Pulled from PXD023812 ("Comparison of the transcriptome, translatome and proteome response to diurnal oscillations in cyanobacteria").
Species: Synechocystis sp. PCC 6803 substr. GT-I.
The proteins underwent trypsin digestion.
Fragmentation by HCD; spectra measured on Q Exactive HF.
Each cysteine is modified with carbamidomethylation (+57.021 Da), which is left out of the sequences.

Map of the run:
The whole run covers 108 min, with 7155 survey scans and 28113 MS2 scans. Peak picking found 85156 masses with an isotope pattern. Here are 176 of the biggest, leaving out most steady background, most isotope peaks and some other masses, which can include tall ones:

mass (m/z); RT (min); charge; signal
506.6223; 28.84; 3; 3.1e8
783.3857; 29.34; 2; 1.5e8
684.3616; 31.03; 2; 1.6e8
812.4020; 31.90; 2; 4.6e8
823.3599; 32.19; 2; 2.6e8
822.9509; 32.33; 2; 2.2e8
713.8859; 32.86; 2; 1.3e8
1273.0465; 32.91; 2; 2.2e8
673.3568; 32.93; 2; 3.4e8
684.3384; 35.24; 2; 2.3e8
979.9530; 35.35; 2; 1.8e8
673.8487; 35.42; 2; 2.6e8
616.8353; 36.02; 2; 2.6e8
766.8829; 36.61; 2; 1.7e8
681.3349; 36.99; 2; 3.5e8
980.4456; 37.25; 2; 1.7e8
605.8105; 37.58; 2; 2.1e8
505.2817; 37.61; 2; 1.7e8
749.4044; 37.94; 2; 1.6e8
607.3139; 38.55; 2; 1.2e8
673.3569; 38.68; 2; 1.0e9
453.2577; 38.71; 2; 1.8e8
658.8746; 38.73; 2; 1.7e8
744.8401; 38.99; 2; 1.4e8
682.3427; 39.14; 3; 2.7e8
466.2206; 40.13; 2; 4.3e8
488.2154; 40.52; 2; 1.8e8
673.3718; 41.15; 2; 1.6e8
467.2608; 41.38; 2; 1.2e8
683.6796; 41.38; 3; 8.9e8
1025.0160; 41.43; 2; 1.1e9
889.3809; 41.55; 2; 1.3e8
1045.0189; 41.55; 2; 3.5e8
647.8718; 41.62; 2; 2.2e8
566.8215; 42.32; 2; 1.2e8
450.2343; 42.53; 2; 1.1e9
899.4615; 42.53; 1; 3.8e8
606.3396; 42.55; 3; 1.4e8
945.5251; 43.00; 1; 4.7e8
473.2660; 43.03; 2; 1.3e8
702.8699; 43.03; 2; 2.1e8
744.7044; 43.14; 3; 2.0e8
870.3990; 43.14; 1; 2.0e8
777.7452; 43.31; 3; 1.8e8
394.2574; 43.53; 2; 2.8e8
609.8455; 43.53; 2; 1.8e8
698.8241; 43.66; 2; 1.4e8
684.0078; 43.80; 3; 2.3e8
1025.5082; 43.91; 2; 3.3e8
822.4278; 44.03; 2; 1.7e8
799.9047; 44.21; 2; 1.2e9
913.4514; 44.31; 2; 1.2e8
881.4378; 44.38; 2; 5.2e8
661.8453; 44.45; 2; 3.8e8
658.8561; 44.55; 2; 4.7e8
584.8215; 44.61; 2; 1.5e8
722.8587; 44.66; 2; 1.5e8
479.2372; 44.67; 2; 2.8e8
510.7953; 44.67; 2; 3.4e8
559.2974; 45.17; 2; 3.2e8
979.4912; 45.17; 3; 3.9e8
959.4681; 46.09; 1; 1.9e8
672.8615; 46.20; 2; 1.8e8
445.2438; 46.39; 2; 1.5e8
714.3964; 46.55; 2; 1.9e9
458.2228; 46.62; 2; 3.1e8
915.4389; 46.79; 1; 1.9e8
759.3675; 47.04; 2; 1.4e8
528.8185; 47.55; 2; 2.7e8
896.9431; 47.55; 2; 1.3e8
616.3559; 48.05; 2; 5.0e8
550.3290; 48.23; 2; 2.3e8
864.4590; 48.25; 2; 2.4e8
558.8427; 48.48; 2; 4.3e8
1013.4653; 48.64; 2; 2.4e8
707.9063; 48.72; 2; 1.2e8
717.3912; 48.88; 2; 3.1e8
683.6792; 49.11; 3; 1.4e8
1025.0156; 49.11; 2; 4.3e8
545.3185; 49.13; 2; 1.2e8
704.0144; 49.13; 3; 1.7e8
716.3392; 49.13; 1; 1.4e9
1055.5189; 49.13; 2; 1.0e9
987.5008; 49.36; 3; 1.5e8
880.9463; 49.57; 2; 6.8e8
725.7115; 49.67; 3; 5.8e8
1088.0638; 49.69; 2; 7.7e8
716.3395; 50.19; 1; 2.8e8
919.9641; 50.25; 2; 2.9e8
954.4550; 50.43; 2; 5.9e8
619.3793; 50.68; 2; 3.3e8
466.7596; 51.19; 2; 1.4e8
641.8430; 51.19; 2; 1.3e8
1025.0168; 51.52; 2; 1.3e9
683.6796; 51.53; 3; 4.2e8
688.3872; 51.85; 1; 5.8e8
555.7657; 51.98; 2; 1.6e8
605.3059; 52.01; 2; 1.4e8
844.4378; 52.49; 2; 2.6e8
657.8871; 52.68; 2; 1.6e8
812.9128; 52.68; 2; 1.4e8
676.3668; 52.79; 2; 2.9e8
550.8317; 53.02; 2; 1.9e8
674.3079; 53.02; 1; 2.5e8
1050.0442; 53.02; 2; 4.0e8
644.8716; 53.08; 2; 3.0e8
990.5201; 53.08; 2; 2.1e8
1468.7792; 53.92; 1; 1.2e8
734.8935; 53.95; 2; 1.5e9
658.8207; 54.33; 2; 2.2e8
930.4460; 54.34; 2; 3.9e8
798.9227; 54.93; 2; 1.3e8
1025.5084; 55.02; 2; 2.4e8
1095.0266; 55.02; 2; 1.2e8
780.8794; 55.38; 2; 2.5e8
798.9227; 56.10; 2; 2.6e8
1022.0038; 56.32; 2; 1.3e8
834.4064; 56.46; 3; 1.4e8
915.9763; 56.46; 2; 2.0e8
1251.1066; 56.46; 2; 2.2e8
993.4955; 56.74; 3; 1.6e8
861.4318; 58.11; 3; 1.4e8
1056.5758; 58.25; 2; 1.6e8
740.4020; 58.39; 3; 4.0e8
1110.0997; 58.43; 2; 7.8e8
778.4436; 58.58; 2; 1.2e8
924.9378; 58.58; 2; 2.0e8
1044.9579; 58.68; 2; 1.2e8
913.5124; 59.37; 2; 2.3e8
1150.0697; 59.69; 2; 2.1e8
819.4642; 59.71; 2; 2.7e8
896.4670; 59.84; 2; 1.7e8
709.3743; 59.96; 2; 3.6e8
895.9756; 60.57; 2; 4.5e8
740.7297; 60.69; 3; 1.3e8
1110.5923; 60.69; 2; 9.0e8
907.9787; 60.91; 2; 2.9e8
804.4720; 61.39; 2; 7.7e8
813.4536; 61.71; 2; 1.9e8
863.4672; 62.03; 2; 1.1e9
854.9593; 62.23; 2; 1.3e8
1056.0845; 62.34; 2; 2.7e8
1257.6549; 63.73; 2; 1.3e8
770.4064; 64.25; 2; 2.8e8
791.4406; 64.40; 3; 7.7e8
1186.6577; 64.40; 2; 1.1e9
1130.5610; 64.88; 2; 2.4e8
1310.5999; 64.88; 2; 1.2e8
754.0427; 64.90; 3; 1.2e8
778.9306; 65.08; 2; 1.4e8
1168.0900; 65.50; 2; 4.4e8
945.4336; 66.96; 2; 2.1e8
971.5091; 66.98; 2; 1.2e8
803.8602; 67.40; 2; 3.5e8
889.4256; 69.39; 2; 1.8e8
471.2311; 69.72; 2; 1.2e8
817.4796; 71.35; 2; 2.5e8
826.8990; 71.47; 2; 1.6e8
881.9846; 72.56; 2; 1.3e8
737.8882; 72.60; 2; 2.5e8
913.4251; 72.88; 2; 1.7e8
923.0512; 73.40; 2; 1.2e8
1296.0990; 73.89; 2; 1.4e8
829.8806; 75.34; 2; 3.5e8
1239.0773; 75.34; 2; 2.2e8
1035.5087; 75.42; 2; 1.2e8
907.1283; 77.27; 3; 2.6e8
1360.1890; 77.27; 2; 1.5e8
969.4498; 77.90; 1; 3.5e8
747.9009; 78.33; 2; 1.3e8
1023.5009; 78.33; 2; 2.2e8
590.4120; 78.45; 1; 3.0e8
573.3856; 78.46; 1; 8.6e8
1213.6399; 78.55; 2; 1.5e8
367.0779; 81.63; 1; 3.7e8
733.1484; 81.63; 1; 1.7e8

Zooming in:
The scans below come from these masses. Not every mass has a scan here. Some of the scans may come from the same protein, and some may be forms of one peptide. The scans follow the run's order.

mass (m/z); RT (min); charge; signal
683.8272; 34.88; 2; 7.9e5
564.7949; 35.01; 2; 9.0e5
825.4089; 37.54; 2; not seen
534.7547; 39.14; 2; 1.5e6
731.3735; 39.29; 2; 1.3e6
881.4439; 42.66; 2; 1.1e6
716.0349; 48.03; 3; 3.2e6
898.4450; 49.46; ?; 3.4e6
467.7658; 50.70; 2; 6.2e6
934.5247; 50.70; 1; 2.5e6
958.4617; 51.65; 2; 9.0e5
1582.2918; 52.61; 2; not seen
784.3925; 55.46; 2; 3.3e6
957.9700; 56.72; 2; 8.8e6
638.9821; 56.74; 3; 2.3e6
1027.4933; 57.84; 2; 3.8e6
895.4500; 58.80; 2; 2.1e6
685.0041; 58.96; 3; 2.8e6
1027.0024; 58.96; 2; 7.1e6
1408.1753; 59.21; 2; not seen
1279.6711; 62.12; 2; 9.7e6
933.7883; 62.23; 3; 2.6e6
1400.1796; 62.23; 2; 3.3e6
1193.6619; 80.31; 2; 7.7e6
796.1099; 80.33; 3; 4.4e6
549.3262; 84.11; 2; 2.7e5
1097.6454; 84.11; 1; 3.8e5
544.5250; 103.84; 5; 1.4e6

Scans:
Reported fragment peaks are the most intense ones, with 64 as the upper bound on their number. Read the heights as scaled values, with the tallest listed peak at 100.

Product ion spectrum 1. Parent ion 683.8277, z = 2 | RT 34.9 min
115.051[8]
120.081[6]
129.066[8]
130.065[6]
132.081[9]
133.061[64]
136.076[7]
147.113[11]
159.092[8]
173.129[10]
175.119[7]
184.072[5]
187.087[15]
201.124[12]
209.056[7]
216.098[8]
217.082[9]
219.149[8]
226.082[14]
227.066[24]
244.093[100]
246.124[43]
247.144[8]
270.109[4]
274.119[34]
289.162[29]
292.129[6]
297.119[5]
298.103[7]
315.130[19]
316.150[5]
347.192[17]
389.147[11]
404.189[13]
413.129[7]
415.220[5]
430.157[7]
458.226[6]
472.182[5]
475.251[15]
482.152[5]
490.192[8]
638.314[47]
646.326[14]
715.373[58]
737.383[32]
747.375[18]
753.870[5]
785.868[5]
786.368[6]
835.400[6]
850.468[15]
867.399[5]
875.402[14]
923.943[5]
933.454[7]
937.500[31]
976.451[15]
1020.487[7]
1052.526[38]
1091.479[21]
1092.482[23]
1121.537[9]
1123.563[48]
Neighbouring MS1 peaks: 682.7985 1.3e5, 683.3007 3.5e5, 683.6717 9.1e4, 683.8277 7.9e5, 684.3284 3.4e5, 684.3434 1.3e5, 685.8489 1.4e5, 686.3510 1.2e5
Rank 1: N[Deamidated]QADSLVYQAEK - 65% or NQ[Deamidated]ADSLVYQAEK - 30%
Localization is not certain.
Protein: Chaperone protein DnaK2 (dnaK2, P22358)
Ions assigned for the first candidate: [(244.093, "b2"), (1123.563, "y10"), (638.314, "y5"), (1052.526, "y9"), (737.383, "y6"), (937.500, "y8"), (227.066, "b2-NH3"), (315.130, "b3"), (347.192, "y3"), (475.251, "y4"), (850.468, "y7"), (226.082, "b2-H2O"), (201.124, "int SL"), (147.113, "y1"), (173.129, "int SL-CO"), (216.098, "a2"), (430.157, "b4"), (298.103, "b3-NH3"), (413.129, "b4-NH3"), (136.076, "immonium Y"), (458.226, "y4-NH3"), (292.129, "int YQ"), (415.220, "int DSLV"), (316.150, "int DSL"), (297.119, "b3-H2O")]

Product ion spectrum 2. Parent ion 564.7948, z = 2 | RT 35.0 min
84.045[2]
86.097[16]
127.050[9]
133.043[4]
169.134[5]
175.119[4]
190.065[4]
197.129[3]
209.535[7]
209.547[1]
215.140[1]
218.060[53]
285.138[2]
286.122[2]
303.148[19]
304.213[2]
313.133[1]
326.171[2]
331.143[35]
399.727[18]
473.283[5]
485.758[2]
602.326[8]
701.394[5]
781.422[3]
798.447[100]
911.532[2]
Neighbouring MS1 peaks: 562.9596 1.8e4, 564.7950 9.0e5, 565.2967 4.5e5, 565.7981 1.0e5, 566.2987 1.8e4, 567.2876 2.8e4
Rank 1: CGIPVENAIR - 99%
Protein: Chaperone protein DnaK2 (dnaK2, P22358)
Ions assigned: [(798.447, "y7"), (218.060, "b2"), (331.143, "b3"), (303.148, "a3"), (399.727, "y7^2+"), (86.097, "immonium L/I"), (602.326, "y5"), (701.394, "y6"), (473.283, "y4"), (169.134, "int PV-CO"), (190.065, "a2"), (175.119, "y1"), (133.043, "a1"), (197.129, "int PV"), (781.422, "y7-NH3"), (911.532, "y8"), (326.171, "int PVE"), (84.045, "immonium E-H2O"), (313.133, "b3-H2O")]

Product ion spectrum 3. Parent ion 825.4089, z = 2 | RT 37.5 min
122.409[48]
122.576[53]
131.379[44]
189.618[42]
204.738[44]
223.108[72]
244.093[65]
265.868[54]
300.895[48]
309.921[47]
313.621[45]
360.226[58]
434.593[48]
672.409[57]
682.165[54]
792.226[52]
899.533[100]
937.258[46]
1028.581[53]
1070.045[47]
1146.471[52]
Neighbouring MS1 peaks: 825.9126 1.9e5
Rank 1: SYQDQEVQQAIAAAK - 85%
Protein: Endonuclease MutS2 (mutS2, P73625)
Ions assigned: [(899.533, "y9"), (223.108, "a2"), (360.226, "y4"), (672.409, "y7"), (1028.581, "y10")]

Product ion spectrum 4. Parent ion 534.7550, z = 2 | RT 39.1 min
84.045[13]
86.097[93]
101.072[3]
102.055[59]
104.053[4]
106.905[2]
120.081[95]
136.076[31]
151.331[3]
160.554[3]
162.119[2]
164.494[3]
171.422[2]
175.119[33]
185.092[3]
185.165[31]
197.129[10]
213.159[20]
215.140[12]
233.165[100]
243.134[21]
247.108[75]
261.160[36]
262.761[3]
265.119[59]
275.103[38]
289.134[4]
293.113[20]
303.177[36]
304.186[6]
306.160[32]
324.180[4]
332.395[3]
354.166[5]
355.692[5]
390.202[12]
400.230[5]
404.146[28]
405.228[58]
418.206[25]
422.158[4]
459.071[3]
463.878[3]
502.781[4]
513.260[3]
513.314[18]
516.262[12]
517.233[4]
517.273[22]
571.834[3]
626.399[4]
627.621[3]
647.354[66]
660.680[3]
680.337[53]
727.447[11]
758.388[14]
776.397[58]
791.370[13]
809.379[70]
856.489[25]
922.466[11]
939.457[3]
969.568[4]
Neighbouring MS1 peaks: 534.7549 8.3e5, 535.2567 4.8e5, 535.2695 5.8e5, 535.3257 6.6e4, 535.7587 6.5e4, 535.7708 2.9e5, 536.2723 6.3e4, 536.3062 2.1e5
Rank 1: EYELEVMR - 99%
Protein: Carbamoyl phosphate synthase large chain (carB, Q55756)
Ions assigned: [(86.097, "immonium L/I"), (647.354, "y5"), (102.055, "a1"), (265.119, "a2"), (776.397, "y6"), (405.228, "y3"), (275.103, "b2-H2O"), (175.119, "y1"), (306.160, "y2"), (136.076, "immonium Y"), (404.146, "b3-H2O"), (243.134, "int EL"), (293.113, "b2"), (758.388, "y6-H2O"), (84.045, "immonium E-H2O"), (215.140, "int EL-CO"), (516.262, "y4-H2O"), (104.053, "immonium M"), (422.158, "b3"), (517.233, "b4-H2O"), (289.134, "y2-NH3"), (324.180, "y5^2+"), (939.457, "y7")]
Further peaks fit a co-eluting peptide: FLEYVDAGR [z=2] - b2 261.160, y3 303.177, b3 390.202, y4 418.206, y5 517.273, y6 680.337, y7 809.379, y8 922.466

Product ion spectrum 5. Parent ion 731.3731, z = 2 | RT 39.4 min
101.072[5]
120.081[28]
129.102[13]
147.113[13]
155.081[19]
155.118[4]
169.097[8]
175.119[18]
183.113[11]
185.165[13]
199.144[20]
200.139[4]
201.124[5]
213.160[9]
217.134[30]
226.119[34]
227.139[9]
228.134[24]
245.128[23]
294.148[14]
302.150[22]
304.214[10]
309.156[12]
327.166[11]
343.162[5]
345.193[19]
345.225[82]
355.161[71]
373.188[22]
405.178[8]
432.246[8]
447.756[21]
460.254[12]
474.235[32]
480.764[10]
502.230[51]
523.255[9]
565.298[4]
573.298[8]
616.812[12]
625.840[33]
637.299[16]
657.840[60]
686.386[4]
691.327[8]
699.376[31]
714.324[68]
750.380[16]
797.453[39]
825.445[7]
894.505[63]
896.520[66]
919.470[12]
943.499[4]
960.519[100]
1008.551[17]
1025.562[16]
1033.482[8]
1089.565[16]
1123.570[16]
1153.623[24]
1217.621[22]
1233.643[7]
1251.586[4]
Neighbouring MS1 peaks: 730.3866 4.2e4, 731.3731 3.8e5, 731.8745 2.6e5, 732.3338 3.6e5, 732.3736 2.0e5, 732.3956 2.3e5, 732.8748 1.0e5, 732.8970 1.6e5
Rank 1: FPGAEPILNTQM[Oxidation]K - 99%
Protein: Carbamoyl phosphate synthase large chain (carB, Q55756)
Ions assigned: [(960.519, "y8"), (355.161, "int PGAE"), (896.520, "y8-CH4SO"), (657.840, "y12^2+"), (502.230, "b5"), (797.453, "a8"), (226.119, "int PGA"), (625.840, "y12-CH4SO^2+"), (474.235, "a5"), (699.376, "parent-CH4SO^2+"), (217.134, "a2"), (120.081, "immonium F"), (1153.623, "y11-CH4SO"), (245.128, "b2"), (302.150, "b3"), (1217.621, "y11"), (373.188, "b4"), (345.193, "a4"), (637.299, "y5"), (1089.565, "y9"), (1025.562, "y9-CH4SO"), (750.380, "y6"), (294.148, "y2"), (147.113, "y1"), (129.102, "y1-H2O"), (480.764, "y8^2+"), (523.255, "y4"), (573.298, "y5-CH4SO"), (405.178, "y3-NH3"), (825.445, "b8"), (101.072, "immonium Q"), (943.499, "y8-NH3"), (686.386, "y6-CH4SO"), (565.298, "int PGAEPI")]

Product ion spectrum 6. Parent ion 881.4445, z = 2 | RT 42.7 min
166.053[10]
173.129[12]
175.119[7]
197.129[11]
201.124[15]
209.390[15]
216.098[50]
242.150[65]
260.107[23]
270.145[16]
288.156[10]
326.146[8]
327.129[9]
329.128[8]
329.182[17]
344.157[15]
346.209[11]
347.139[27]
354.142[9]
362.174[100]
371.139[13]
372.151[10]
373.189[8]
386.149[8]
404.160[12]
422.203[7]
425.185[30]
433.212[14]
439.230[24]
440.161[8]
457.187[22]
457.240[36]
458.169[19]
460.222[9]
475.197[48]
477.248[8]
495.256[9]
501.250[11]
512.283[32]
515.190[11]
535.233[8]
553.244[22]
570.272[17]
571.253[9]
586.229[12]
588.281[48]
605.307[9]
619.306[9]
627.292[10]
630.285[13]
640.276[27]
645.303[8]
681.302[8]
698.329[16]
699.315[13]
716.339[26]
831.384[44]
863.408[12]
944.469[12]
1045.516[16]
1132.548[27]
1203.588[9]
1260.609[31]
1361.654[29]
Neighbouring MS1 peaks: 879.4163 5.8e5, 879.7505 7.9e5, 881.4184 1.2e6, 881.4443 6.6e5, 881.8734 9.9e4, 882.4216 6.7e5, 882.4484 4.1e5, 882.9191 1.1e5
Rank 1: SISITGASTLPDTEVDR - 99%
Protein: Chaperone protein DnaK2 (dnaK2, P22358)
Ions assigned: [(831.384, "y7"), (1260.609, "y12"), (1361.654, "y13"), (1132.548, "y10"), (270.145, "b3-H2O"), (1045.516, "y9"), (201.124, "b2"), (944.469, "y8"), (173.129, "a2"), (288.156, "b3"), (619.306, "y5"), (1203.588, "y11"), (175.119, "y1")]

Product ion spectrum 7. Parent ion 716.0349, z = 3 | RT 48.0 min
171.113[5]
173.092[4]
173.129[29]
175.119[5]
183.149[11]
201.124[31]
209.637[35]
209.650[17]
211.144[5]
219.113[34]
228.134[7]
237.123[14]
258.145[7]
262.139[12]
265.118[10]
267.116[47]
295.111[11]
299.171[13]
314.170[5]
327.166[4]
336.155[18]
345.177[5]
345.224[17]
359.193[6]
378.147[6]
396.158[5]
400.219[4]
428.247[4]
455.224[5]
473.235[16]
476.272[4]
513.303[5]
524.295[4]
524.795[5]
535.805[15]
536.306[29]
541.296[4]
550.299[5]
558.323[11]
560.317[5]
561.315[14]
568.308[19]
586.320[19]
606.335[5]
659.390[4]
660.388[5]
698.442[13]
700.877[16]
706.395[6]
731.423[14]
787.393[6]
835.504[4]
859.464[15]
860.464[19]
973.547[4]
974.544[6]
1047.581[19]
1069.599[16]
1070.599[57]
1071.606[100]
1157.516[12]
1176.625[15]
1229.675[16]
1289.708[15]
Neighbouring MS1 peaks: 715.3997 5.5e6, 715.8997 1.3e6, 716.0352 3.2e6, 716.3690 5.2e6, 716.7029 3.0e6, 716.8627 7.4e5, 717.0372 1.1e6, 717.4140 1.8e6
Rank 1: YMTYAVQIEPDHPILIDK - 90%
Protein: Carbamoyl phosphate synthase large chain (carB, Q55756)
Ions assigned: [(267.116, "a2"), (1047.581, "y9"), (700.877, "y12-NH3^2+"), (1176.625, "y10"), (1289.708, "y11"), (698.442, "y6"), (262.139, "y2"), (295.111, "b2"), (378.147, "b3-H2O"), (524.795, "y9^2+ isotope"), (396.158, "b3"), (835.504, "y7"), (524.295, "y9^2+")]

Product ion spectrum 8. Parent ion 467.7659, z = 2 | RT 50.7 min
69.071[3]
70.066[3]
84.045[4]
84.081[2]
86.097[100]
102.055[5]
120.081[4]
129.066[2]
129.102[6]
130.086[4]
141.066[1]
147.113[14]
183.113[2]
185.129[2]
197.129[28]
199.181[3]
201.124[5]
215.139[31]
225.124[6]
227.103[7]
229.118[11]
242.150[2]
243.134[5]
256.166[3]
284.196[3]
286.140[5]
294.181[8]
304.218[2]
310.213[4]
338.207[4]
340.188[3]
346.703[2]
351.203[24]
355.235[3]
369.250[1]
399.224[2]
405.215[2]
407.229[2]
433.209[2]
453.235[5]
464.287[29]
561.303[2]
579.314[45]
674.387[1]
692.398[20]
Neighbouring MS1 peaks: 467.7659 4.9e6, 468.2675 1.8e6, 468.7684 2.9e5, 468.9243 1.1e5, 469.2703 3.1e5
Rank 1: ELIDLGFK - 99%
Protein: Carbamoyl phosphate synthase large chain (carB, Q55756)
Ions assigned: [(86.097, "immonium L/I"), (579.314, "y5"), (215.139, "a2"), (464.287, "y4"), (351.203, "y3"), (692.398, "y6"), (147.113, "y1"), (229.118, "int ID"), (294.181, "y2"), (225.124, "b2-H2O"), (129.102, "y1-H2O"), (453.235, "b4-H2O"), (286.140, "int DLG"), (201.124, "int ID-CO"), (243.134, "b2"), (102.055, "a1"), (338.207, "b3-H2O"), (120.081, "immonium F"), (84.045, "immonium E-H2O"), (130.086, "y1-NH3"), (84.081, "immonium K-NH3"), (399.224, "int IDLG"), (561.303, "y5-H2O"), (346.703, "y6^2+"), (433.209, "int DLGF"), (674.387, "y6-H2O")]

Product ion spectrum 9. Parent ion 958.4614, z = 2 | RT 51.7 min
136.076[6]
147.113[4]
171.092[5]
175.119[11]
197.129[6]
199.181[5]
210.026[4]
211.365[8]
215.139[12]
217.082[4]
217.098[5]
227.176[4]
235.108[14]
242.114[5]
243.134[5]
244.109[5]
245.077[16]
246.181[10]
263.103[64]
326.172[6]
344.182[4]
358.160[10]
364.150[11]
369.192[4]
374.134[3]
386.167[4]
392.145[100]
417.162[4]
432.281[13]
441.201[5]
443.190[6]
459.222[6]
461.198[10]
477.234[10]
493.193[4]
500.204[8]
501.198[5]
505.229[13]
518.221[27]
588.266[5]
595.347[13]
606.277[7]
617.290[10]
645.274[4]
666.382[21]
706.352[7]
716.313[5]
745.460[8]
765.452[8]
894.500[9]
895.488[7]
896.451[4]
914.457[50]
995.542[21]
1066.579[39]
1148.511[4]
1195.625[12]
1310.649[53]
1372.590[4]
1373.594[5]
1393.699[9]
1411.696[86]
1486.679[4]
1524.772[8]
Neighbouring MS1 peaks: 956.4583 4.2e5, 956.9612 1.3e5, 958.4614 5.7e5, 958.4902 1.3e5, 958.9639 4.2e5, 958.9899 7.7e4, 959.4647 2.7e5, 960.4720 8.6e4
Rank 1: FDEITN[Deamidated]EATEVAYSVVK - 99%
Protein: Chaperone protein DnaK2 (dnaK2, P22358)
Ions assigned: [(392.145, "b3"), (1411.696, "y13"), (263.103, "b2"), (1310.649, "y12"), (1066.579, "y10"), (995.542, "y9"), (666.382, "y6"), (245.077, "int DE"), (235.108, "a2"), (432.281, "y4"), (505.229, "b4"), (595.347, "y5"), (215.139, "int IT"), (1195.625, "y11"), (364.150, "a3"), (358.160, "int DEI"), (477.234, "a4"), (246.181, "y2"), (894.500, "y8"), (765.452, "y7"), (1524.772, "y14"), (706.352, "y13^2+"), (606.277, "b5"), (197.129, "int IT-H2O"), (136.076, "immonium Y"), (326.172, "int EIT-H2O"), (588.266, "b5-H2O"), (243.134, "int EI"), (417.162, "int TN[Deamidated]EA"), (147.113, "y1"), (217.082, "int TN[Deamidated]"), (344.182, "int EIT"), (374.134, "b3-H2O")]

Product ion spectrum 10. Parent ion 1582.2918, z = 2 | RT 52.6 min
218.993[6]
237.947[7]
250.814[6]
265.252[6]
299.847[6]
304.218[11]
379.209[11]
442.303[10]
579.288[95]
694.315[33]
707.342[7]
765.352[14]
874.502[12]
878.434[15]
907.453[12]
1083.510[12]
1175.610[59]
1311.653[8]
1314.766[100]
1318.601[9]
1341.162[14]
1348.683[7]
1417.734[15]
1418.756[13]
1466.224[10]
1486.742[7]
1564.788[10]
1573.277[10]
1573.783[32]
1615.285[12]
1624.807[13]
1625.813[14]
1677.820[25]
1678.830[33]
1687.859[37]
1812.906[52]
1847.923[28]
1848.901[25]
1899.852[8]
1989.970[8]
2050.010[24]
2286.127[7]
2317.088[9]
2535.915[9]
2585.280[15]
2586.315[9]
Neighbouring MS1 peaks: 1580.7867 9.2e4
Rank 1: VVGIDLGTTNSCVAVMEGGKPTVIAN[Deamidated]AEGFR - 90%
Protein: Chaperone protein DnaK2 (dnaK2, P22358)
Ions assigned: [(579.288, "y5"), (1175.610, "y11"), (694.315, "y6"), (1678.830, "y16 isotope"), (1573.783, "parent-NH3^2+"), (1847.923, "y18"), (1677.820, "y16"), (1417.734, "y14"), (878.434, "y8"), (2585.280, "b26"), (765.352, "y7"), (379.209, "y3"), (1573.277, "parent-H2O^2+"), (2286.127, "b23"), (1486.742, "b15")]

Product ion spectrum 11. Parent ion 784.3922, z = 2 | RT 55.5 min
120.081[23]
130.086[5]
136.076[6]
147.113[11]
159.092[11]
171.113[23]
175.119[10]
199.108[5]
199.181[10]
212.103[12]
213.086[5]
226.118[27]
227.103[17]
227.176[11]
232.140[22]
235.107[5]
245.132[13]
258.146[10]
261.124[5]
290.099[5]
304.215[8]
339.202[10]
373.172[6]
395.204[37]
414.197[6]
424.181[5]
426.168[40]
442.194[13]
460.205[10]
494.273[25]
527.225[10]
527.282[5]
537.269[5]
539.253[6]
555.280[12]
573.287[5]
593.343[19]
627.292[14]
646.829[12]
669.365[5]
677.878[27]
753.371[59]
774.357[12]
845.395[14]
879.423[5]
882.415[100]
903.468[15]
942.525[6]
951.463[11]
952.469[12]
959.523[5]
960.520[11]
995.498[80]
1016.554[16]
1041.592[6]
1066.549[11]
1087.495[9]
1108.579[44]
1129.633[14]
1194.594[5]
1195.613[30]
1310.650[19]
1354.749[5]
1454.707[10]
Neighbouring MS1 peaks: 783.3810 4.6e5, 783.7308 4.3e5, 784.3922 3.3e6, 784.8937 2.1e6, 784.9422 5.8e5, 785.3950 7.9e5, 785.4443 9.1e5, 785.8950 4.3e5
Rank 1: LGSN[Deamidated]SLLECVVYGR - 99%
Protein: Succinate dehydrogenase flavoprotein subunit (frdA, P73479)
Ions assigned: [(882.415, "y7"), (995.498, "y8"), (753.371, "y6"), (1108.579, "y9"), (395.204, "y3"), (1195.613, "y10"), (494.273, "y4"), (171.113, "b2"), (232.140, "y2"), (1310.650, "y11"), (593.343, "y5"), (442.194, "b5-H2O"), (555.280, "b6-H2O"), (227.176, "int LL"), (460.205, "b5"), (175.119, "y1"), (258.146, "b3"), (1454.707, "y13"), (199.181, "int LL-CO"), (136.076, "immonium Y"), (373.172, "b4"), (573.287, "b6"), (290.099, "int SN[Deamidated]S")]

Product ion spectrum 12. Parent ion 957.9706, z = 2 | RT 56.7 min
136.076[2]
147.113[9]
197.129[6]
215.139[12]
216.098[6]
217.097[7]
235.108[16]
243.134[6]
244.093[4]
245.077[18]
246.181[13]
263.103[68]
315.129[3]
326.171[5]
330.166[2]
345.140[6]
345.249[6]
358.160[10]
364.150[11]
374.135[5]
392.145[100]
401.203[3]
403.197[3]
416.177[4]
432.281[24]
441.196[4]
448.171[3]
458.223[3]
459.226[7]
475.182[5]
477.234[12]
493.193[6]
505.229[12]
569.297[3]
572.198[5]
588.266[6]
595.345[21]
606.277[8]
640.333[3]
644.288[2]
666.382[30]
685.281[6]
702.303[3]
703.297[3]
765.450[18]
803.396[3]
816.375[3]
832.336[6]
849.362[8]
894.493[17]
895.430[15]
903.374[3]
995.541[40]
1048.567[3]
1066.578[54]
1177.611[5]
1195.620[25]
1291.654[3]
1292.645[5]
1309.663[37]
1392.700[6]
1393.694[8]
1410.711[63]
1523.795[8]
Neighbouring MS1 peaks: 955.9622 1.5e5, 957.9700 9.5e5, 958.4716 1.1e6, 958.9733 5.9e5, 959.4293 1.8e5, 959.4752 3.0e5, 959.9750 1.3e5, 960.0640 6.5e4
Relative to scan 9, this peptide measures about 0.98 Da lighter. Recurring here: that scan's y4, y5, y6, y7, y8, y9, y10 and y11. Moved by the same mass: that scan's y12 to 1309.663, y13 to 1410.711, y14 to 1523.795.
Rank 1: FDEITNEATEVAYSVVK - 99%
Protein: Chaperone protein DnaK2 (dnaK2, P22358)
Ions assigned: [(392.145, "b3"), (263.103, "b2"), (1410.711, "y13"), (1066.578, "y10"), (995.541, "y9"), (1309.663, "y12"), (666.382, "y6"), (1195.620, "y11"), (432.281, "y4"), (595.345, "y5"), (765.450, "y7"), (245.077, "int DE"), (894.493, "y8"), (235.108, "a2"), (246.181, "y2"), (477.234, "a4"), (505.229, "b4"), (215.139, "int IT"), (364.150, "a3"), (358.160, "int DEI"), (147.113, "y1"), (1523.795, "y14"), (1393.694, "y13-NH3"), (606.277, "b5"), (849.362, "b7"), (588.266, "b5-H2O"), (243.134, "int EI"), (197.129, "int IT-H2O"), (345.249, "y3"), (345.140, "int TNE"), (832.336, "b7-NH3"), (1392.700, "y13-H2O"), (216.098, "int TN"), (1177.611, "y11-H2O"), (1292.645, "y12-NH3"), (374.135, "b3-H2O"), (244.093, "int NE"), (416.177, "int TNEA"), (1048.567, "y10-H2O"), (703.297, "b6-NH3"), (702.303, "b6-H2O"), (401.203, "int ATEV"), (315.129, "int NEA"), (903.374, "b8-NH3"), (458.223, "int EITN"), (1291.654, "y12-H2O"), (330.166, "int TEV"), (136.076, "immonium Y")]

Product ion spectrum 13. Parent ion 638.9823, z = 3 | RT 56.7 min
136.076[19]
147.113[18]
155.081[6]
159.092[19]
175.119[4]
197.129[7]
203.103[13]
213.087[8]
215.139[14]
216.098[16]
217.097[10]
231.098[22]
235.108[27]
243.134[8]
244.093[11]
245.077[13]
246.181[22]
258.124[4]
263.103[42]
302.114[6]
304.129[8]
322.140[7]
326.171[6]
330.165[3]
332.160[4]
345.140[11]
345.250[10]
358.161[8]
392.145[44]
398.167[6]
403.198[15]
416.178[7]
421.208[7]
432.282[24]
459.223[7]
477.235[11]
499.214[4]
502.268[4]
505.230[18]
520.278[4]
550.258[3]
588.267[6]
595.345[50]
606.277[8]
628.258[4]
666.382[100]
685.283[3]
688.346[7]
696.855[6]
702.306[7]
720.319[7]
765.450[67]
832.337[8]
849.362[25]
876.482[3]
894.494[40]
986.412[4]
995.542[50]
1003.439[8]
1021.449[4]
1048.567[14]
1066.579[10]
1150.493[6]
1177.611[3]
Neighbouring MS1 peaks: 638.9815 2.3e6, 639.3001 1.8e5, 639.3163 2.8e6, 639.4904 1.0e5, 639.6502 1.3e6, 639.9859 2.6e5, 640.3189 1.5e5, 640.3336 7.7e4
Same neutral mass as scan 12, in a different charge state and at about the same time. Recurring here: scan 12's y3, y4, y5, y6, y7, y8, y9 and y10.
Rank 1: FDEITNEATEVAYSVVK - 99%
Protein: Chaperone protein DnaK2 (dnaK2, P22358)
Ions assigned: [(666.382, "y6"), (765.450, "y7"), (995.542, "y9"), (595.345, "y5"), (392.145, "b3"), (263.103, "b2"), (894.494, "y8"), (235.108, "a2"), (849.362, "b7"), (432.282, "y4"), (246.181, "y2"), (231.098, "int TE"), (136.076, "immonium Y"), (147.113, "y1"), (505.230, "b4"), (216.098, "int TN"), (1048.567, "y10-H2O"), (215.139, "int IT"), (245.077, "int DE"), (203.103, "int TE-CO"), (345.140, "int TNE"), (477.235, "a4"), (244.093, "int NE"), (1066.579, "y10"), (345.250, "y3"), (832.337, "b7-NH3"), (243.134, "int EI"), (606.277, "b5"), (358.161, "int DEI"), (213.087, "int TE-H2O"), (304.129, "int AYS-H2O"), (1003.439, "b9-H2O"), (421.208, "int VAYS"), (416.178, "int TNEA"), (702.306, "b6-H2O"), (322.140, "int AYS"), (197.129, "int IT-H2O"), (720.319, "b6"), (588.267, "b5-H2O"), (1150.493, "b10"), (696.855, "y13-H2O^2+"), (1021.449, "b9"), (1177.611, "y11-H2O"), (330.165, "int TEV"), (876.482, "y8-H2O")]

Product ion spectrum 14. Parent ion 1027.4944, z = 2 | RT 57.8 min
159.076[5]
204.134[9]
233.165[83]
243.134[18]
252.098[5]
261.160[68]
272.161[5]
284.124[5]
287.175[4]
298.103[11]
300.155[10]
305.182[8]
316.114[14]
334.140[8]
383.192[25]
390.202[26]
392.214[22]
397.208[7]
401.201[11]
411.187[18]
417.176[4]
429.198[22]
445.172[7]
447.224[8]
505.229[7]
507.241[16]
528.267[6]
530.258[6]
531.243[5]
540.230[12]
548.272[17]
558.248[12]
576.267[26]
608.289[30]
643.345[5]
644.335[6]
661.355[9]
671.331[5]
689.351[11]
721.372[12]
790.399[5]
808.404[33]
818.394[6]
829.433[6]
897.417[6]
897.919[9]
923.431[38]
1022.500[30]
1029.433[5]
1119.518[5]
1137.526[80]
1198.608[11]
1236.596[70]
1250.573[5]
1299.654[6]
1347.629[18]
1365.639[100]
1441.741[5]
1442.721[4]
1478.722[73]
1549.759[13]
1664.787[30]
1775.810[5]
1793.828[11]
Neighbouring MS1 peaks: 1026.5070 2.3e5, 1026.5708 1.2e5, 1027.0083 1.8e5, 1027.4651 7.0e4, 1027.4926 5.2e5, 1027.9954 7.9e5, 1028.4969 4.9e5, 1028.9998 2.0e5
Rank 1: FLEN[Deamidated]AIEVDVDSLTDSTGK - 99%
Protein: Carbamoyl phosphate synthase large chain (carB, Q55756)
Ions assigned: [(1365.639, "y13"), (233.165, "a2"), (1137.526, "y11"), (1478.722, "y14"), (1236.596, "y12"), (261.160, "b2"), (923.431, "y9"), (808.404, "y8"), (608.289, "y6"), (1664.787, "y16"), (1022.500, "y10"), (390.202, "b3"), (576.267, "b5"), (429.198, "int LEN[Deamidated]A"), (392.214, "y4"), (243.134, "int LE"), (1347.629, "y13-H2O"), (548.272, "a5"), (507.241, "y5"), (316.114, "int EN[Deamidated]A"), (1549.759, "y15"), (721.372, "y7"), (298.103, "int EN[Deamidated]A-H2O"), (1793.828, "y17"), (689.351, "b6"), (300.155, "int N[Deamidated]AI"), (897.919, "y17^2+ isotope"), (204.134, "y2"), (661.355, "a6"), (305.182, "y3"), (505.229, "b4"), (818.394, "b7"), (897.417, "y17^2+"), (1775.810, "y17-H2O"), (1119.518, "y11-H2O"), (790.399, "y8-H2O"), (159.076, "int TG"), (287.175, "y3-H2O")]

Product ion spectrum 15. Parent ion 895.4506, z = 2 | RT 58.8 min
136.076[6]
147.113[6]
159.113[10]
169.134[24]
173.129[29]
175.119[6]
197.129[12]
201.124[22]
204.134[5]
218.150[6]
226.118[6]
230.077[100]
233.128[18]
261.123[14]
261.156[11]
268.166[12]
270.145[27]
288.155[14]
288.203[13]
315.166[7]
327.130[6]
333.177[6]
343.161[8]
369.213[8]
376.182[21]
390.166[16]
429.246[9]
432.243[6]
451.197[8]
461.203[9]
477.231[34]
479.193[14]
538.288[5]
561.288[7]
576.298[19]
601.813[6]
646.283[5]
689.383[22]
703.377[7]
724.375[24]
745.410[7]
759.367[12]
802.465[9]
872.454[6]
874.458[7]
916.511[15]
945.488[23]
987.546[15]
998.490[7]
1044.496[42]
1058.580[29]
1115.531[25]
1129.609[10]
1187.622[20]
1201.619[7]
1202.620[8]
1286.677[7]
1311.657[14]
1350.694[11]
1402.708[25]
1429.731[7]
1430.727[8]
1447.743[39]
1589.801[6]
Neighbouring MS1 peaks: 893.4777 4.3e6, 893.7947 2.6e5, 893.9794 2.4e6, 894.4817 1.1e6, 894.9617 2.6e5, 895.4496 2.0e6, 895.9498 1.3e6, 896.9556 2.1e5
Rank 1: M[Oxidation]LEQDVVIVGGGLAGCR - 90%
Protein: Succinate dehydrogenase flavoprotein subunit (frdA, P73479)
Ions assigned: [(1058.580, "y11"), (576.298, "y5"), (233.128, "a2"), (390.166, "b3"), (261.123, "b2"), (197.129, "b2-CH4SO"), (175.119, "y1")]

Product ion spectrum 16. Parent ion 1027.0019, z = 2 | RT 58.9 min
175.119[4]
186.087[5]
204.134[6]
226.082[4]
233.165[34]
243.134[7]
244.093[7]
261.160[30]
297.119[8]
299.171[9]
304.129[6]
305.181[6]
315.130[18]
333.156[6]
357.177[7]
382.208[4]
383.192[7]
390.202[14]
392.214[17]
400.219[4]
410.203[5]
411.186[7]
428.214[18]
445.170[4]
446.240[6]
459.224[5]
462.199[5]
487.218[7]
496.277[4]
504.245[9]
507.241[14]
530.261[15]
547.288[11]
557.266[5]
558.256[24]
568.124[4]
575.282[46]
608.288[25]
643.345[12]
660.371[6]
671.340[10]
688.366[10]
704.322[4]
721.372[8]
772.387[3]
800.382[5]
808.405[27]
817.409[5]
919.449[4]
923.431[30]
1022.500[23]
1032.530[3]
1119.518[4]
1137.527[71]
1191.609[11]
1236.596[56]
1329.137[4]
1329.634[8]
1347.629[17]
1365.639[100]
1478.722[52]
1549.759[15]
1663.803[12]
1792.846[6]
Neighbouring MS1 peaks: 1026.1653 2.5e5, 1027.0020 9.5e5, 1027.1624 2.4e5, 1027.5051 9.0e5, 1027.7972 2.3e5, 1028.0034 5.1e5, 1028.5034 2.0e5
Against scan 14, this peptide measures about 0.99 Da lighter. The peaks in common include that scan's y8, y9, y10, y11, y12, y13, y14 and y15. Shifted by that mass: scan 14's b4 to 504.245, b5 to 575.282, b6 to 688.366, b7 to 817.409, y16 to 1663.803.
Rank 1: FLENAIEVDVDSLTDSTGK - 99%
Protein: Carbamoyl phosphate synthase large chain (carB, Q55756)
Ions assigned: [(1365.639, "y13"), (1137.527, "y11"), (1236.596, "y12"), (1478.722, "y14"), (575.282, "b5"), (233.165, "a2"), (261.160, "b2"), (923.431, "y9"), (808.405, "y8"), (608.288, "y6"), (558.256, "b5-NH3"), (1022.500, "y10"), (428.214, "int LENA"), (315.130, "int ENA"), (392.214, "y4"), (1347.629, "y13-H2O"), (1549.759, "y15"), (390.202, "b3"), (507.241, "y5"), (1663.803, "y16"), (547.288, "a5"), (671.340, "b6-NH3"), (688.366, "b6"), (299.171, "int NAI"), (504.245, "b4"), (297.119, "int ENA-H2O"), (721.372, "y7"), (243.134, "int LE"), (244.093, "int EN"), (487.218, "b4-NH3"), (357.177, "int LEN"), (305.181, "y3"), (204.134, "y2"), (660.371, "a6"), (1792.846, "y17"), (800.382, "b7-NH3"), (817.409, "b7"), (186.087, "int NA"), (1119.518, "y11-H2O"), (226.082, "int EN-H2O")]

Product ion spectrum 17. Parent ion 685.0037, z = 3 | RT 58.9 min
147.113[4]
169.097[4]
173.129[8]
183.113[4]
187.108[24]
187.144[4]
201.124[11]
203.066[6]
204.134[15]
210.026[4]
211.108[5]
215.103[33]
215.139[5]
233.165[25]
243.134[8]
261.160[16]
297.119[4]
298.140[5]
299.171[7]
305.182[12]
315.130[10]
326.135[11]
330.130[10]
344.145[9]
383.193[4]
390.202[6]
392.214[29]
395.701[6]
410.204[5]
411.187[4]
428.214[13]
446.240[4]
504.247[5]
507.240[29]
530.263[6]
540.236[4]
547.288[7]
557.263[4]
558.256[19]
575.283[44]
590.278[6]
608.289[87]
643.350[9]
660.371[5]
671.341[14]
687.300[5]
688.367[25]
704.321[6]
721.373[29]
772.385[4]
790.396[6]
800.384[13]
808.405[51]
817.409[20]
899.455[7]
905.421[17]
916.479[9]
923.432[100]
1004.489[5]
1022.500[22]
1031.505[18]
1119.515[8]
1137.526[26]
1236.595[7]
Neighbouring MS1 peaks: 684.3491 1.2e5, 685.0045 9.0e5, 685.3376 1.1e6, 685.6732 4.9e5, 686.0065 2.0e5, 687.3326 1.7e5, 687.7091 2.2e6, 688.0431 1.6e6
The same neutral mass as scan 16, in a different charge state and at about the same time. The peaks in common include scan 16's y5, y6, y7, y8, y9, y10, y11 and y12.
Rank 1: FLENAIEVDVDSLTDSTGK - 99%
Protein: Carbamoyl phosphate synthase large chain (carB, Q55756)
Ions assigned: [(923.432, "y9"), (608.289, "y6"), (808.405, "y8"), (575.283, "b5"), (215.103, "int VD"), (507.240, "y5"), (392.214, "y4"), (721.373, "y7"), (1137.526, "y11"), (233.165, "a2"), (688.367, "b6"), (187.108, "y2-NH3"), (1022.500, "y10"), (817.409, "b7"), (558.256, "b5-NH3"), (1031.505, "b9"), (905.421, "y9-H2O"), (261.160, "b2"), (204.134, "y2"), (671.341, "b6-NH3"), (428.214, "int LENA"), (800.384, "b7-NH3"), (305.182, "y3"), (326.135, "int EVD-H2O"), (201.124, "int SL"), (315.130, "int ENA"), (330.130, "int DVD"), (344.145, "int EVD"), (916.479, "b8"), (1119.515, "y11-H2O"), (243.134, "int LE"), (173.129, "int SL-CO"), (1236.595, "y12"), (899.455, "b8-NH3"), (299.171, "int NAI"), (547.288, "a5"), (390.202, "b3"), (203.066, "int DS"), (395.701, "y8-H2O^2+"), (590.278, "y6-H2O"), (790.396, "y8-H2O"), (504.247, "b4"), (660.371, "a6"), (1004.489, "y10-H2O"), (215.139, "int LT"), (147.113, "y1"), (183.113, "int SL-H2O"), (187.144, "int LT-CO"), (297.119, "int ENA-H2O")]

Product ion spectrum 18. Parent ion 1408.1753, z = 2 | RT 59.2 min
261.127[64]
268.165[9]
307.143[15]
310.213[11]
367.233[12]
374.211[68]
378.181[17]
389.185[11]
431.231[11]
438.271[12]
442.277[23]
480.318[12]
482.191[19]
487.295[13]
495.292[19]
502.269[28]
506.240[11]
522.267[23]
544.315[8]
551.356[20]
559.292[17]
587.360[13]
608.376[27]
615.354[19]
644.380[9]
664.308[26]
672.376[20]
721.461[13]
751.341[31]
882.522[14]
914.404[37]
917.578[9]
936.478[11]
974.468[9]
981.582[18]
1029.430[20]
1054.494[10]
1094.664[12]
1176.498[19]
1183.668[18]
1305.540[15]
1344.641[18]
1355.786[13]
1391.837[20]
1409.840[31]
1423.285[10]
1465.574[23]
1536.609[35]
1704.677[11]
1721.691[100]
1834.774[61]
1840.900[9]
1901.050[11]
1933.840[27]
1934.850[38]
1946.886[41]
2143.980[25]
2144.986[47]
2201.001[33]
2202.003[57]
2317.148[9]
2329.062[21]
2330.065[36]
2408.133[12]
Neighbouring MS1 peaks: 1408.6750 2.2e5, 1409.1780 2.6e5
Rank 1: IM[Oxidation]ILGAGPIVIGQACEFDYSGTQACK - 99%
Protein: Carbamoyl phosphate synthase large chain (carB, Q55756)
Ions assigned: [(1721.691, "y15"), (374.211, "b3"), (261.127, "b2"), (1834.774, "y16"), (2202.003, "y20 isotope"), (2144.986, "y19 isotope"), (1934.850, "y17 isotope"), (914.404, "y8"), (2330.065, "y22 isotope"), (1536.609, "y13"), (2201.001, "y20"), (751.341, "y7"), (608.376, "b7-CH4SO"), (1933.840, "y17"), (664.308, "y6"), (2143.980, "y19"), (1465.574, "y12"), (2329.062, "y22"), (1029.430, "y9"), (672.376, "b7"), (551.356, "b6-CH4SO"), (1176.498, "y10"), (615.354, "b6"), (981.582, "b10"), (378.181, "y3"), (1305.540, "y11"), (307.143, "y2"), (587.360, "a6"), (487.295, "b4"), (367.233, "int GPIV"), (480.318, "b5-CH4SO"), (1094.664, "b11"), (431.231, "int M[Oxidation]ILG"), (1704.677, "y15-NH3"), (506.240, "y4"), (310.213, "b3-CH4SO"), (644.380, "a7"), (917.578, "b10-CH4SO"), (268.165, "int GPI"), (544.315, "b5")]

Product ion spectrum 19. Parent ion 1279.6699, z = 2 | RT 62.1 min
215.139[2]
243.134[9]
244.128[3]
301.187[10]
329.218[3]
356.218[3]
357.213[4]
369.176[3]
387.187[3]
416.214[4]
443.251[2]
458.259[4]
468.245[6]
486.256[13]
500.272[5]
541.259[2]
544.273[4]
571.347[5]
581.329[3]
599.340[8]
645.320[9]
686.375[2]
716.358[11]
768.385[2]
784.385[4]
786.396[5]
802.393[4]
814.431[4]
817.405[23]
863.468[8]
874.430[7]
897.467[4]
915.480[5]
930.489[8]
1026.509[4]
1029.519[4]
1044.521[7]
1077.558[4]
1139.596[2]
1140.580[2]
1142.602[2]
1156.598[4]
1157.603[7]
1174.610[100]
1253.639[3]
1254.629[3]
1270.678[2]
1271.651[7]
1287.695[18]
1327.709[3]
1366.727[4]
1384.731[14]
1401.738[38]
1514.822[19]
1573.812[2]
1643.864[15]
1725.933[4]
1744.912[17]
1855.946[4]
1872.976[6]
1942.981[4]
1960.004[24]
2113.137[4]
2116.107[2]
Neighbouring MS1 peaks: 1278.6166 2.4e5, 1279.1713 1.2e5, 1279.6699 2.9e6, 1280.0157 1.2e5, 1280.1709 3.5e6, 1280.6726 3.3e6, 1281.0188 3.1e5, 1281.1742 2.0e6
Rank 1: IELSGVSQTEINLPFITATQDGPK - 99%
Protein: Chaperone protein DnaK2 (dnaK2, P22358)
Ions assigned: [(1174.610, "y11"), (1401.738, "y13"), (1960.004, "y18"), (817.405, "y8"), (1514.822, "y14"), (1287.695, "y12"), (1744.912, "y16"), (1643.864, "y15"), (1384.731, "b13"), (716.358, "y7"), (301.187, "y3"), (645.320, "y6"), (243.134, "b2"), (599.340, "b6"), (930.489, "y9"), (1044.521, "b10"), (1271.651, "b12"), (1157.603, "b11"), (1872.976, "y17"), (915.480, "b9"), (571.347, "a6"), (500.272, "b5"), (357.213, "int LSGV"), (1156.598, "y11-H2O"), (1855.946, "y17-NH3"), (897.467, "b9-H2O"), (544.273, "y5"), (1077.558, "y10"), (1942.981, "y18-NH3"), (416.214, "y4"), (1026.509, "b10-H2O"), (1366.727, "b13-H2O"), (814.431, "b8"), (1254.629, "b12-NH3"), (1253.639, "b12-H2O"), (356.218, "b3"), (387.187, "int ELSG"), (581.329, "b6-H2O"), (244.128, "int SGV"), (1139.596, "b11-H2O"), (1140.580, "b11-NH3"), (443.251, "b4"), (215.139, "a2"), (2116.107, "y20"), (686.375, "b7")]

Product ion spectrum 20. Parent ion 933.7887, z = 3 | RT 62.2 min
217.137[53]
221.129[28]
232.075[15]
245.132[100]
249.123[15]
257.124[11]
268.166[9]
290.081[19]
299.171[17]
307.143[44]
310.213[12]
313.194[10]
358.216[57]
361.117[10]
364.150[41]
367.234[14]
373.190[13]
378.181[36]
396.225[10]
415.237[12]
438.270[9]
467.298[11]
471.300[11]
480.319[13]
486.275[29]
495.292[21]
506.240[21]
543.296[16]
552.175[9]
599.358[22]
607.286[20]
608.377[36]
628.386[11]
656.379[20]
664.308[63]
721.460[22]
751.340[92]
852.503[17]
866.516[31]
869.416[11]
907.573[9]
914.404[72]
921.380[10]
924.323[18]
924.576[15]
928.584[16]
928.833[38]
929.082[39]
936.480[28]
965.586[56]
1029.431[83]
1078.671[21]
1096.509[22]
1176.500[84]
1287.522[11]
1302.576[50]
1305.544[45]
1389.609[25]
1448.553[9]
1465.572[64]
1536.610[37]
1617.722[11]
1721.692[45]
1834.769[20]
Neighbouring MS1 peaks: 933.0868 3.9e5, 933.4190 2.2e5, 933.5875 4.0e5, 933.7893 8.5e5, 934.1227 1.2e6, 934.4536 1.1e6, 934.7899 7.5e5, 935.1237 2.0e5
Relative to scan 18, this peptide measures about 15.99 Da lighter. Shared peaks include that scan's y8, y9, y10, y11, y12, y13, y15 and y16. Shifted by that mass: scan 18's b2 to 245.132, b3 to 358.216, b4 to 471.300, b6 to 599.358, b7 to 656.379.
Rank 1: IMILGAGPIVIGQACEFDYSGTQACK - 99%
Protein: Carbamoyl phosphate synthase large chain (carB, Q55756)
Ions assigned: [(245.132, "b2"), (751.340, "y7"), (1176.500, "y10"), (1029.431, "y9"), (914.404, "y8"), (1465.572, "y12"), (664.308, "y6"), (358.216, "b3"), (965.586, "b10"), (217.137, "a2"), (1721.692, "y15"), (1305.544, "y11"), (307.143, "y2"), (1536.610, "y13"), (608.377, "int PIVIGQ"), (378.181, "y3"), (866.516, "b9"), (599.358, "b6"), (506.240, "y4"), (1078.671, "b11"), (656.379, "b7"), (1834.769, "y16"), (607.286, "y5"), (290.081, "int CE"), (299.171, "int IGQ"), (232.075, "int AC"), (367.234, "int GPIV"), (480.319, "int PIVIG"), (310.213, "int PIV"), (415.237, "int MILG"), (471.300, "b4"), (1287.522, "y11-H2O"), (257.124, "int GQA"), (628.386, "a7"), (361.117, "int ACE"), (552.175, "int CEFD"), (1448.553, "y12-NH3"), (268.166, "int GPI")]

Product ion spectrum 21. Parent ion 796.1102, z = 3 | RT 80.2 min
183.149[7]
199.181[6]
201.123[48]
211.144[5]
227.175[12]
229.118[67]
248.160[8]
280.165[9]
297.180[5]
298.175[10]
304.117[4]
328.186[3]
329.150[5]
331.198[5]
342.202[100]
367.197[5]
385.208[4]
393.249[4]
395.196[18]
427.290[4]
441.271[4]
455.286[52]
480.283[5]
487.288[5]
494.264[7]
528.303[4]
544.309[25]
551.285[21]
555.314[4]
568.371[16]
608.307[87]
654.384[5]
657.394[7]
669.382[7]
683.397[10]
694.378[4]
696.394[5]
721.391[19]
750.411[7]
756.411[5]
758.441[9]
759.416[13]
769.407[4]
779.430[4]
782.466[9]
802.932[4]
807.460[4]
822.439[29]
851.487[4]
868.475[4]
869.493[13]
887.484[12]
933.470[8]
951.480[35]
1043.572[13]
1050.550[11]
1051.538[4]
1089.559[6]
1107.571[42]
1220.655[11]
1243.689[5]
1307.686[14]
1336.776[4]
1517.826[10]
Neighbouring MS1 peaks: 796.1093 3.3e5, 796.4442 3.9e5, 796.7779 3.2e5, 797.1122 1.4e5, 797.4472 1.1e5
Rank 1: DILLLDVSPLSLGVETLGGVM[Oxidation]TK - 99%
Protein: Chaperone protein DnaK2 (dnaK2, P22358)
Ions assigned: [(342.202, "b3"), (608.307, "y6"), (229.118, "b2"), (455.286, "b4"), (201.123, "a2"), (1107.571, "y11"), (951.480, "y9"), (822.439, "y8"), (544.309, "y6-CH4SO"), (551.285, "y5"), (721.391, "y7"), (395.196, "y3"), (568.371, "b5"), (1307.686, "y13"), (1043.572, "y11-CH4SO"), (869.493, "b8"), (759.416, "y15^2+"), (887.484, "y9-CH4SO"), (227.175, "int IL"), (1050.550, "y10"), (1220.655, "y12"), (1517.826, "y15"), (683.397, "b6"), (298.175, "int SPL"), (758.441, "y8-CH4SO"), (782.466, "b7"), (280.165, "int SPL-H2O"), (248.160, "y2"), (933.470, "y9-H2O"), (657.394, "y7-CH4SO"), (494.264, "y4"), (183.149, "int PL-CO"), (750.411, "y15-H2O^2+"), (1089.559, "y11-H2O"), (199.181, "int IL-CO"), (487.288, "y5-CH4SO"), (1243.689, "y13-CH4SO"), (211.144, "int PL"), (331.198, "y3-CH4SO"), (385.208, "int SPLS"), (802.932, "y16^2+"), (1336.776, "b13"), (427.290, "a4"), (441.271, "int LLDV"), (851.487, "b8-H2O"), (328.186, "int LDV")]

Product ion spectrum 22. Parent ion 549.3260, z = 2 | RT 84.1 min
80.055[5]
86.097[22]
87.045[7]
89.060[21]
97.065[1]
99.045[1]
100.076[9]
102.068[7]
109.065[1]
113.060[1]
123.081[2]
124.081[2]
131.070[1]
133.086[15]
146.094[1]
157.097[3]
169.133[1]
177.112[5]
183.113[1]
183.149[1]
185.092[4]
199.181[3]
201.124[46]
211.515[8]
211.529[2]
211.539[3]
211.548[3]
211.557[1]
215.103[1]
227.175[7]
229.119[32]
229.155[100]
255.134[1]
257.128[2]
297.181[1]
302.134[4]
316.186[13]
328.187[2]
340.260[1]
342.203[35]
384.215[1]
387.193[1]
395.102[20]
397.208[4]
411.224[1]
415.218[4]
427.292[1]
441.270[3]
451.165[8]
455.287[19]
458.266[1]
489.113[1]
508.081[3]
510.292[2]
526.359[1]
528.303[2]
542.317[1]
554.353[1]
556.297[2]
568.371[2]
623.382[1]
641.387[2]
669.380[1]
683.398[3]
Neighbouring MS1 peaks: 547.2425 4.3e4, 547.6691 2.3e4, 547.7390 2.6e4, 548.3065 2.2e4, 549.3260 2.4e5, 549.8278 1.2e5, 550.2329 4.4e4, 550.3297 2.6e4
Against scan 21, the neutral mass is about 1288.67 Da lighter. Shared peaks include that scan's b2, b3, b4, b5 and b6. Moved by the same mass: scan 21's y15 to 229.155 (y2 here).
Rank 1: DILLLDVSPL - 99%
Protein: Chaperone protein DnaK2 (dnaK2, P22358)
Ions assigned: [(229.155, "y2"), (201.124, "a2"), (342.203, "b3"), (229.119, "b2"), (86.097, "immonium L/I"), (455.287, "b4"), (316.186, "y3"), (227.175, "int IL"), (302.134, "int DVS"), (415.218, "int LDVS"), (185.092, "int SP"), (199.181, "int IL-CO"), (441.270, "int LLDV"), (157.097, "int SP-CO"), (683.398, "b6"), (568.371, "b5"), (328.187, "int LDV"), (427.292, "a4"), (340.260, "int ILL"), (215.103, "int DV")]

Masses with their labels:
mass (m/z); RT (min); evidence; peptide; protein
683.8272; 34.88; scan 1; N[Deamidated]QADSLVYQAEK (site uncertain); dnaK2
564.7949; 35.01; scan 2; CGIPVENAIR; dnaK2
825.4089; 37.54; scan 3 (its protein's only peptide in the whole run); SYQDQEVQQAIAAAK; mutS2 (rests on one peptide)
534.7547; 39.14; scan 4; EYELEVMR; carB
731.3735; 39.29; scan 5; FPGAEPILNTQM[Oxidation]K; carB
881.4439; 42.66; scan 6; SISITGASTLPDTEVDR; dnaK2
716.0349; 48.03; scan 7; YMTYAVQIEPDHPILIDK; carB
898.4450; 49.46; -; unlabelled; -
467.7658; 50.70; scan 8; ELIDLGFK; carB
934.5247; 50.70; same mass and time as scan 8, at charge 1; ELIDLGFK; carB
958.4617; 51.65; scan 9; FDEITN[Deamidated]EATEVAYSVVK; dnaK2
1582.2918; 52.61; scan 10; VVGIDLGTTNSCVAVMEGGKPTVIAN[Deamidated]AEGFR; dnaK2
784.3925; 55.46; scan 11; LGSN[Deamidated]SLLECVVYGR; frdA
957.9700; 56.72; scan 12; FDEITNEATEVAYSVVK; dnaK2
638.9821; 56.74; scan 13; FDEITNEATEVAYSVVK; dnaK2
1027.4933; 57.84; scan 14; FLEN[Deamidated]AIEVDVDSLTDSTGK; carB
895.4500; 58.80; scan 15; M[Oxidation]LEQDVVIVGGGLAGCR; frdA
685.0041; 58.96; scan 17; FLENAIEVDVDSLTDSTGK; carB
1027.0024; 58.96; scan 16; FLENAIEVDVDSLTDSTGK; carB
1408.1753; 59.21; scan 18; IM[Oxidation]ILGAGPIVIGQACEFDYSGTQACK; carB
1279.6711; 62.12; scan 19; IELSGVSQTEINLPFITATQDGPK; dnaK2
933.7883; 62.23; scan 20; IMILGAGPIVIGQACEFDYSGTQACK; carB
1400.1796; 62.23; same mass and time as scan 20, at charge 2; IMILGAGPIVIGQACEFDYSGTQACK; carB
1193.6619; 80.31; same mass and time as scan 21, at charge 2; DILLLDVSPLSLGVETLGGVM[Oxidation]TK; dnaK2
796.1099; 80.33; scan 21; DILLLDVSPLSLGVETLGGVM[Oxidation]TK; dnaK2
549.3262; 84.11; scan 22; DILLLDVSPL; dnaK2
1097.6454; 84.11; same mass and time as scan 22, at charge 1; DILLLDVSPL; dnaK2
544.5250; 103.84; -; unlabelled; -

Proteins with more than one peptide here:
- Scans 1, 2, 6, 9, 10, 12, 13, 19, 21 and 22: 8 peptides of Chaperone protein DnaK2 (dnaK2, P22358). These scans cover residues 4-34, 77-93, 266-289, 311-320, 383-405, 493-509 and 532-543 of its 636 residues.
- Scans 4, 5, 7, 8, 14, 16, 17, 18 and 20: 6 peptides of Carbamoyl phosphate synthase large chain (carB, Q55756). These scans cover residues 10-35, 216-223, 367-379, 744-780 and 971-978 of its 1081 residues.
- Scans 11 and 15: 2 peptides of Succinate dehydrogenase flavoprotein subunit (frdA, P73479). These scans cover residues 1-17 and 390-403 of its 575 residues.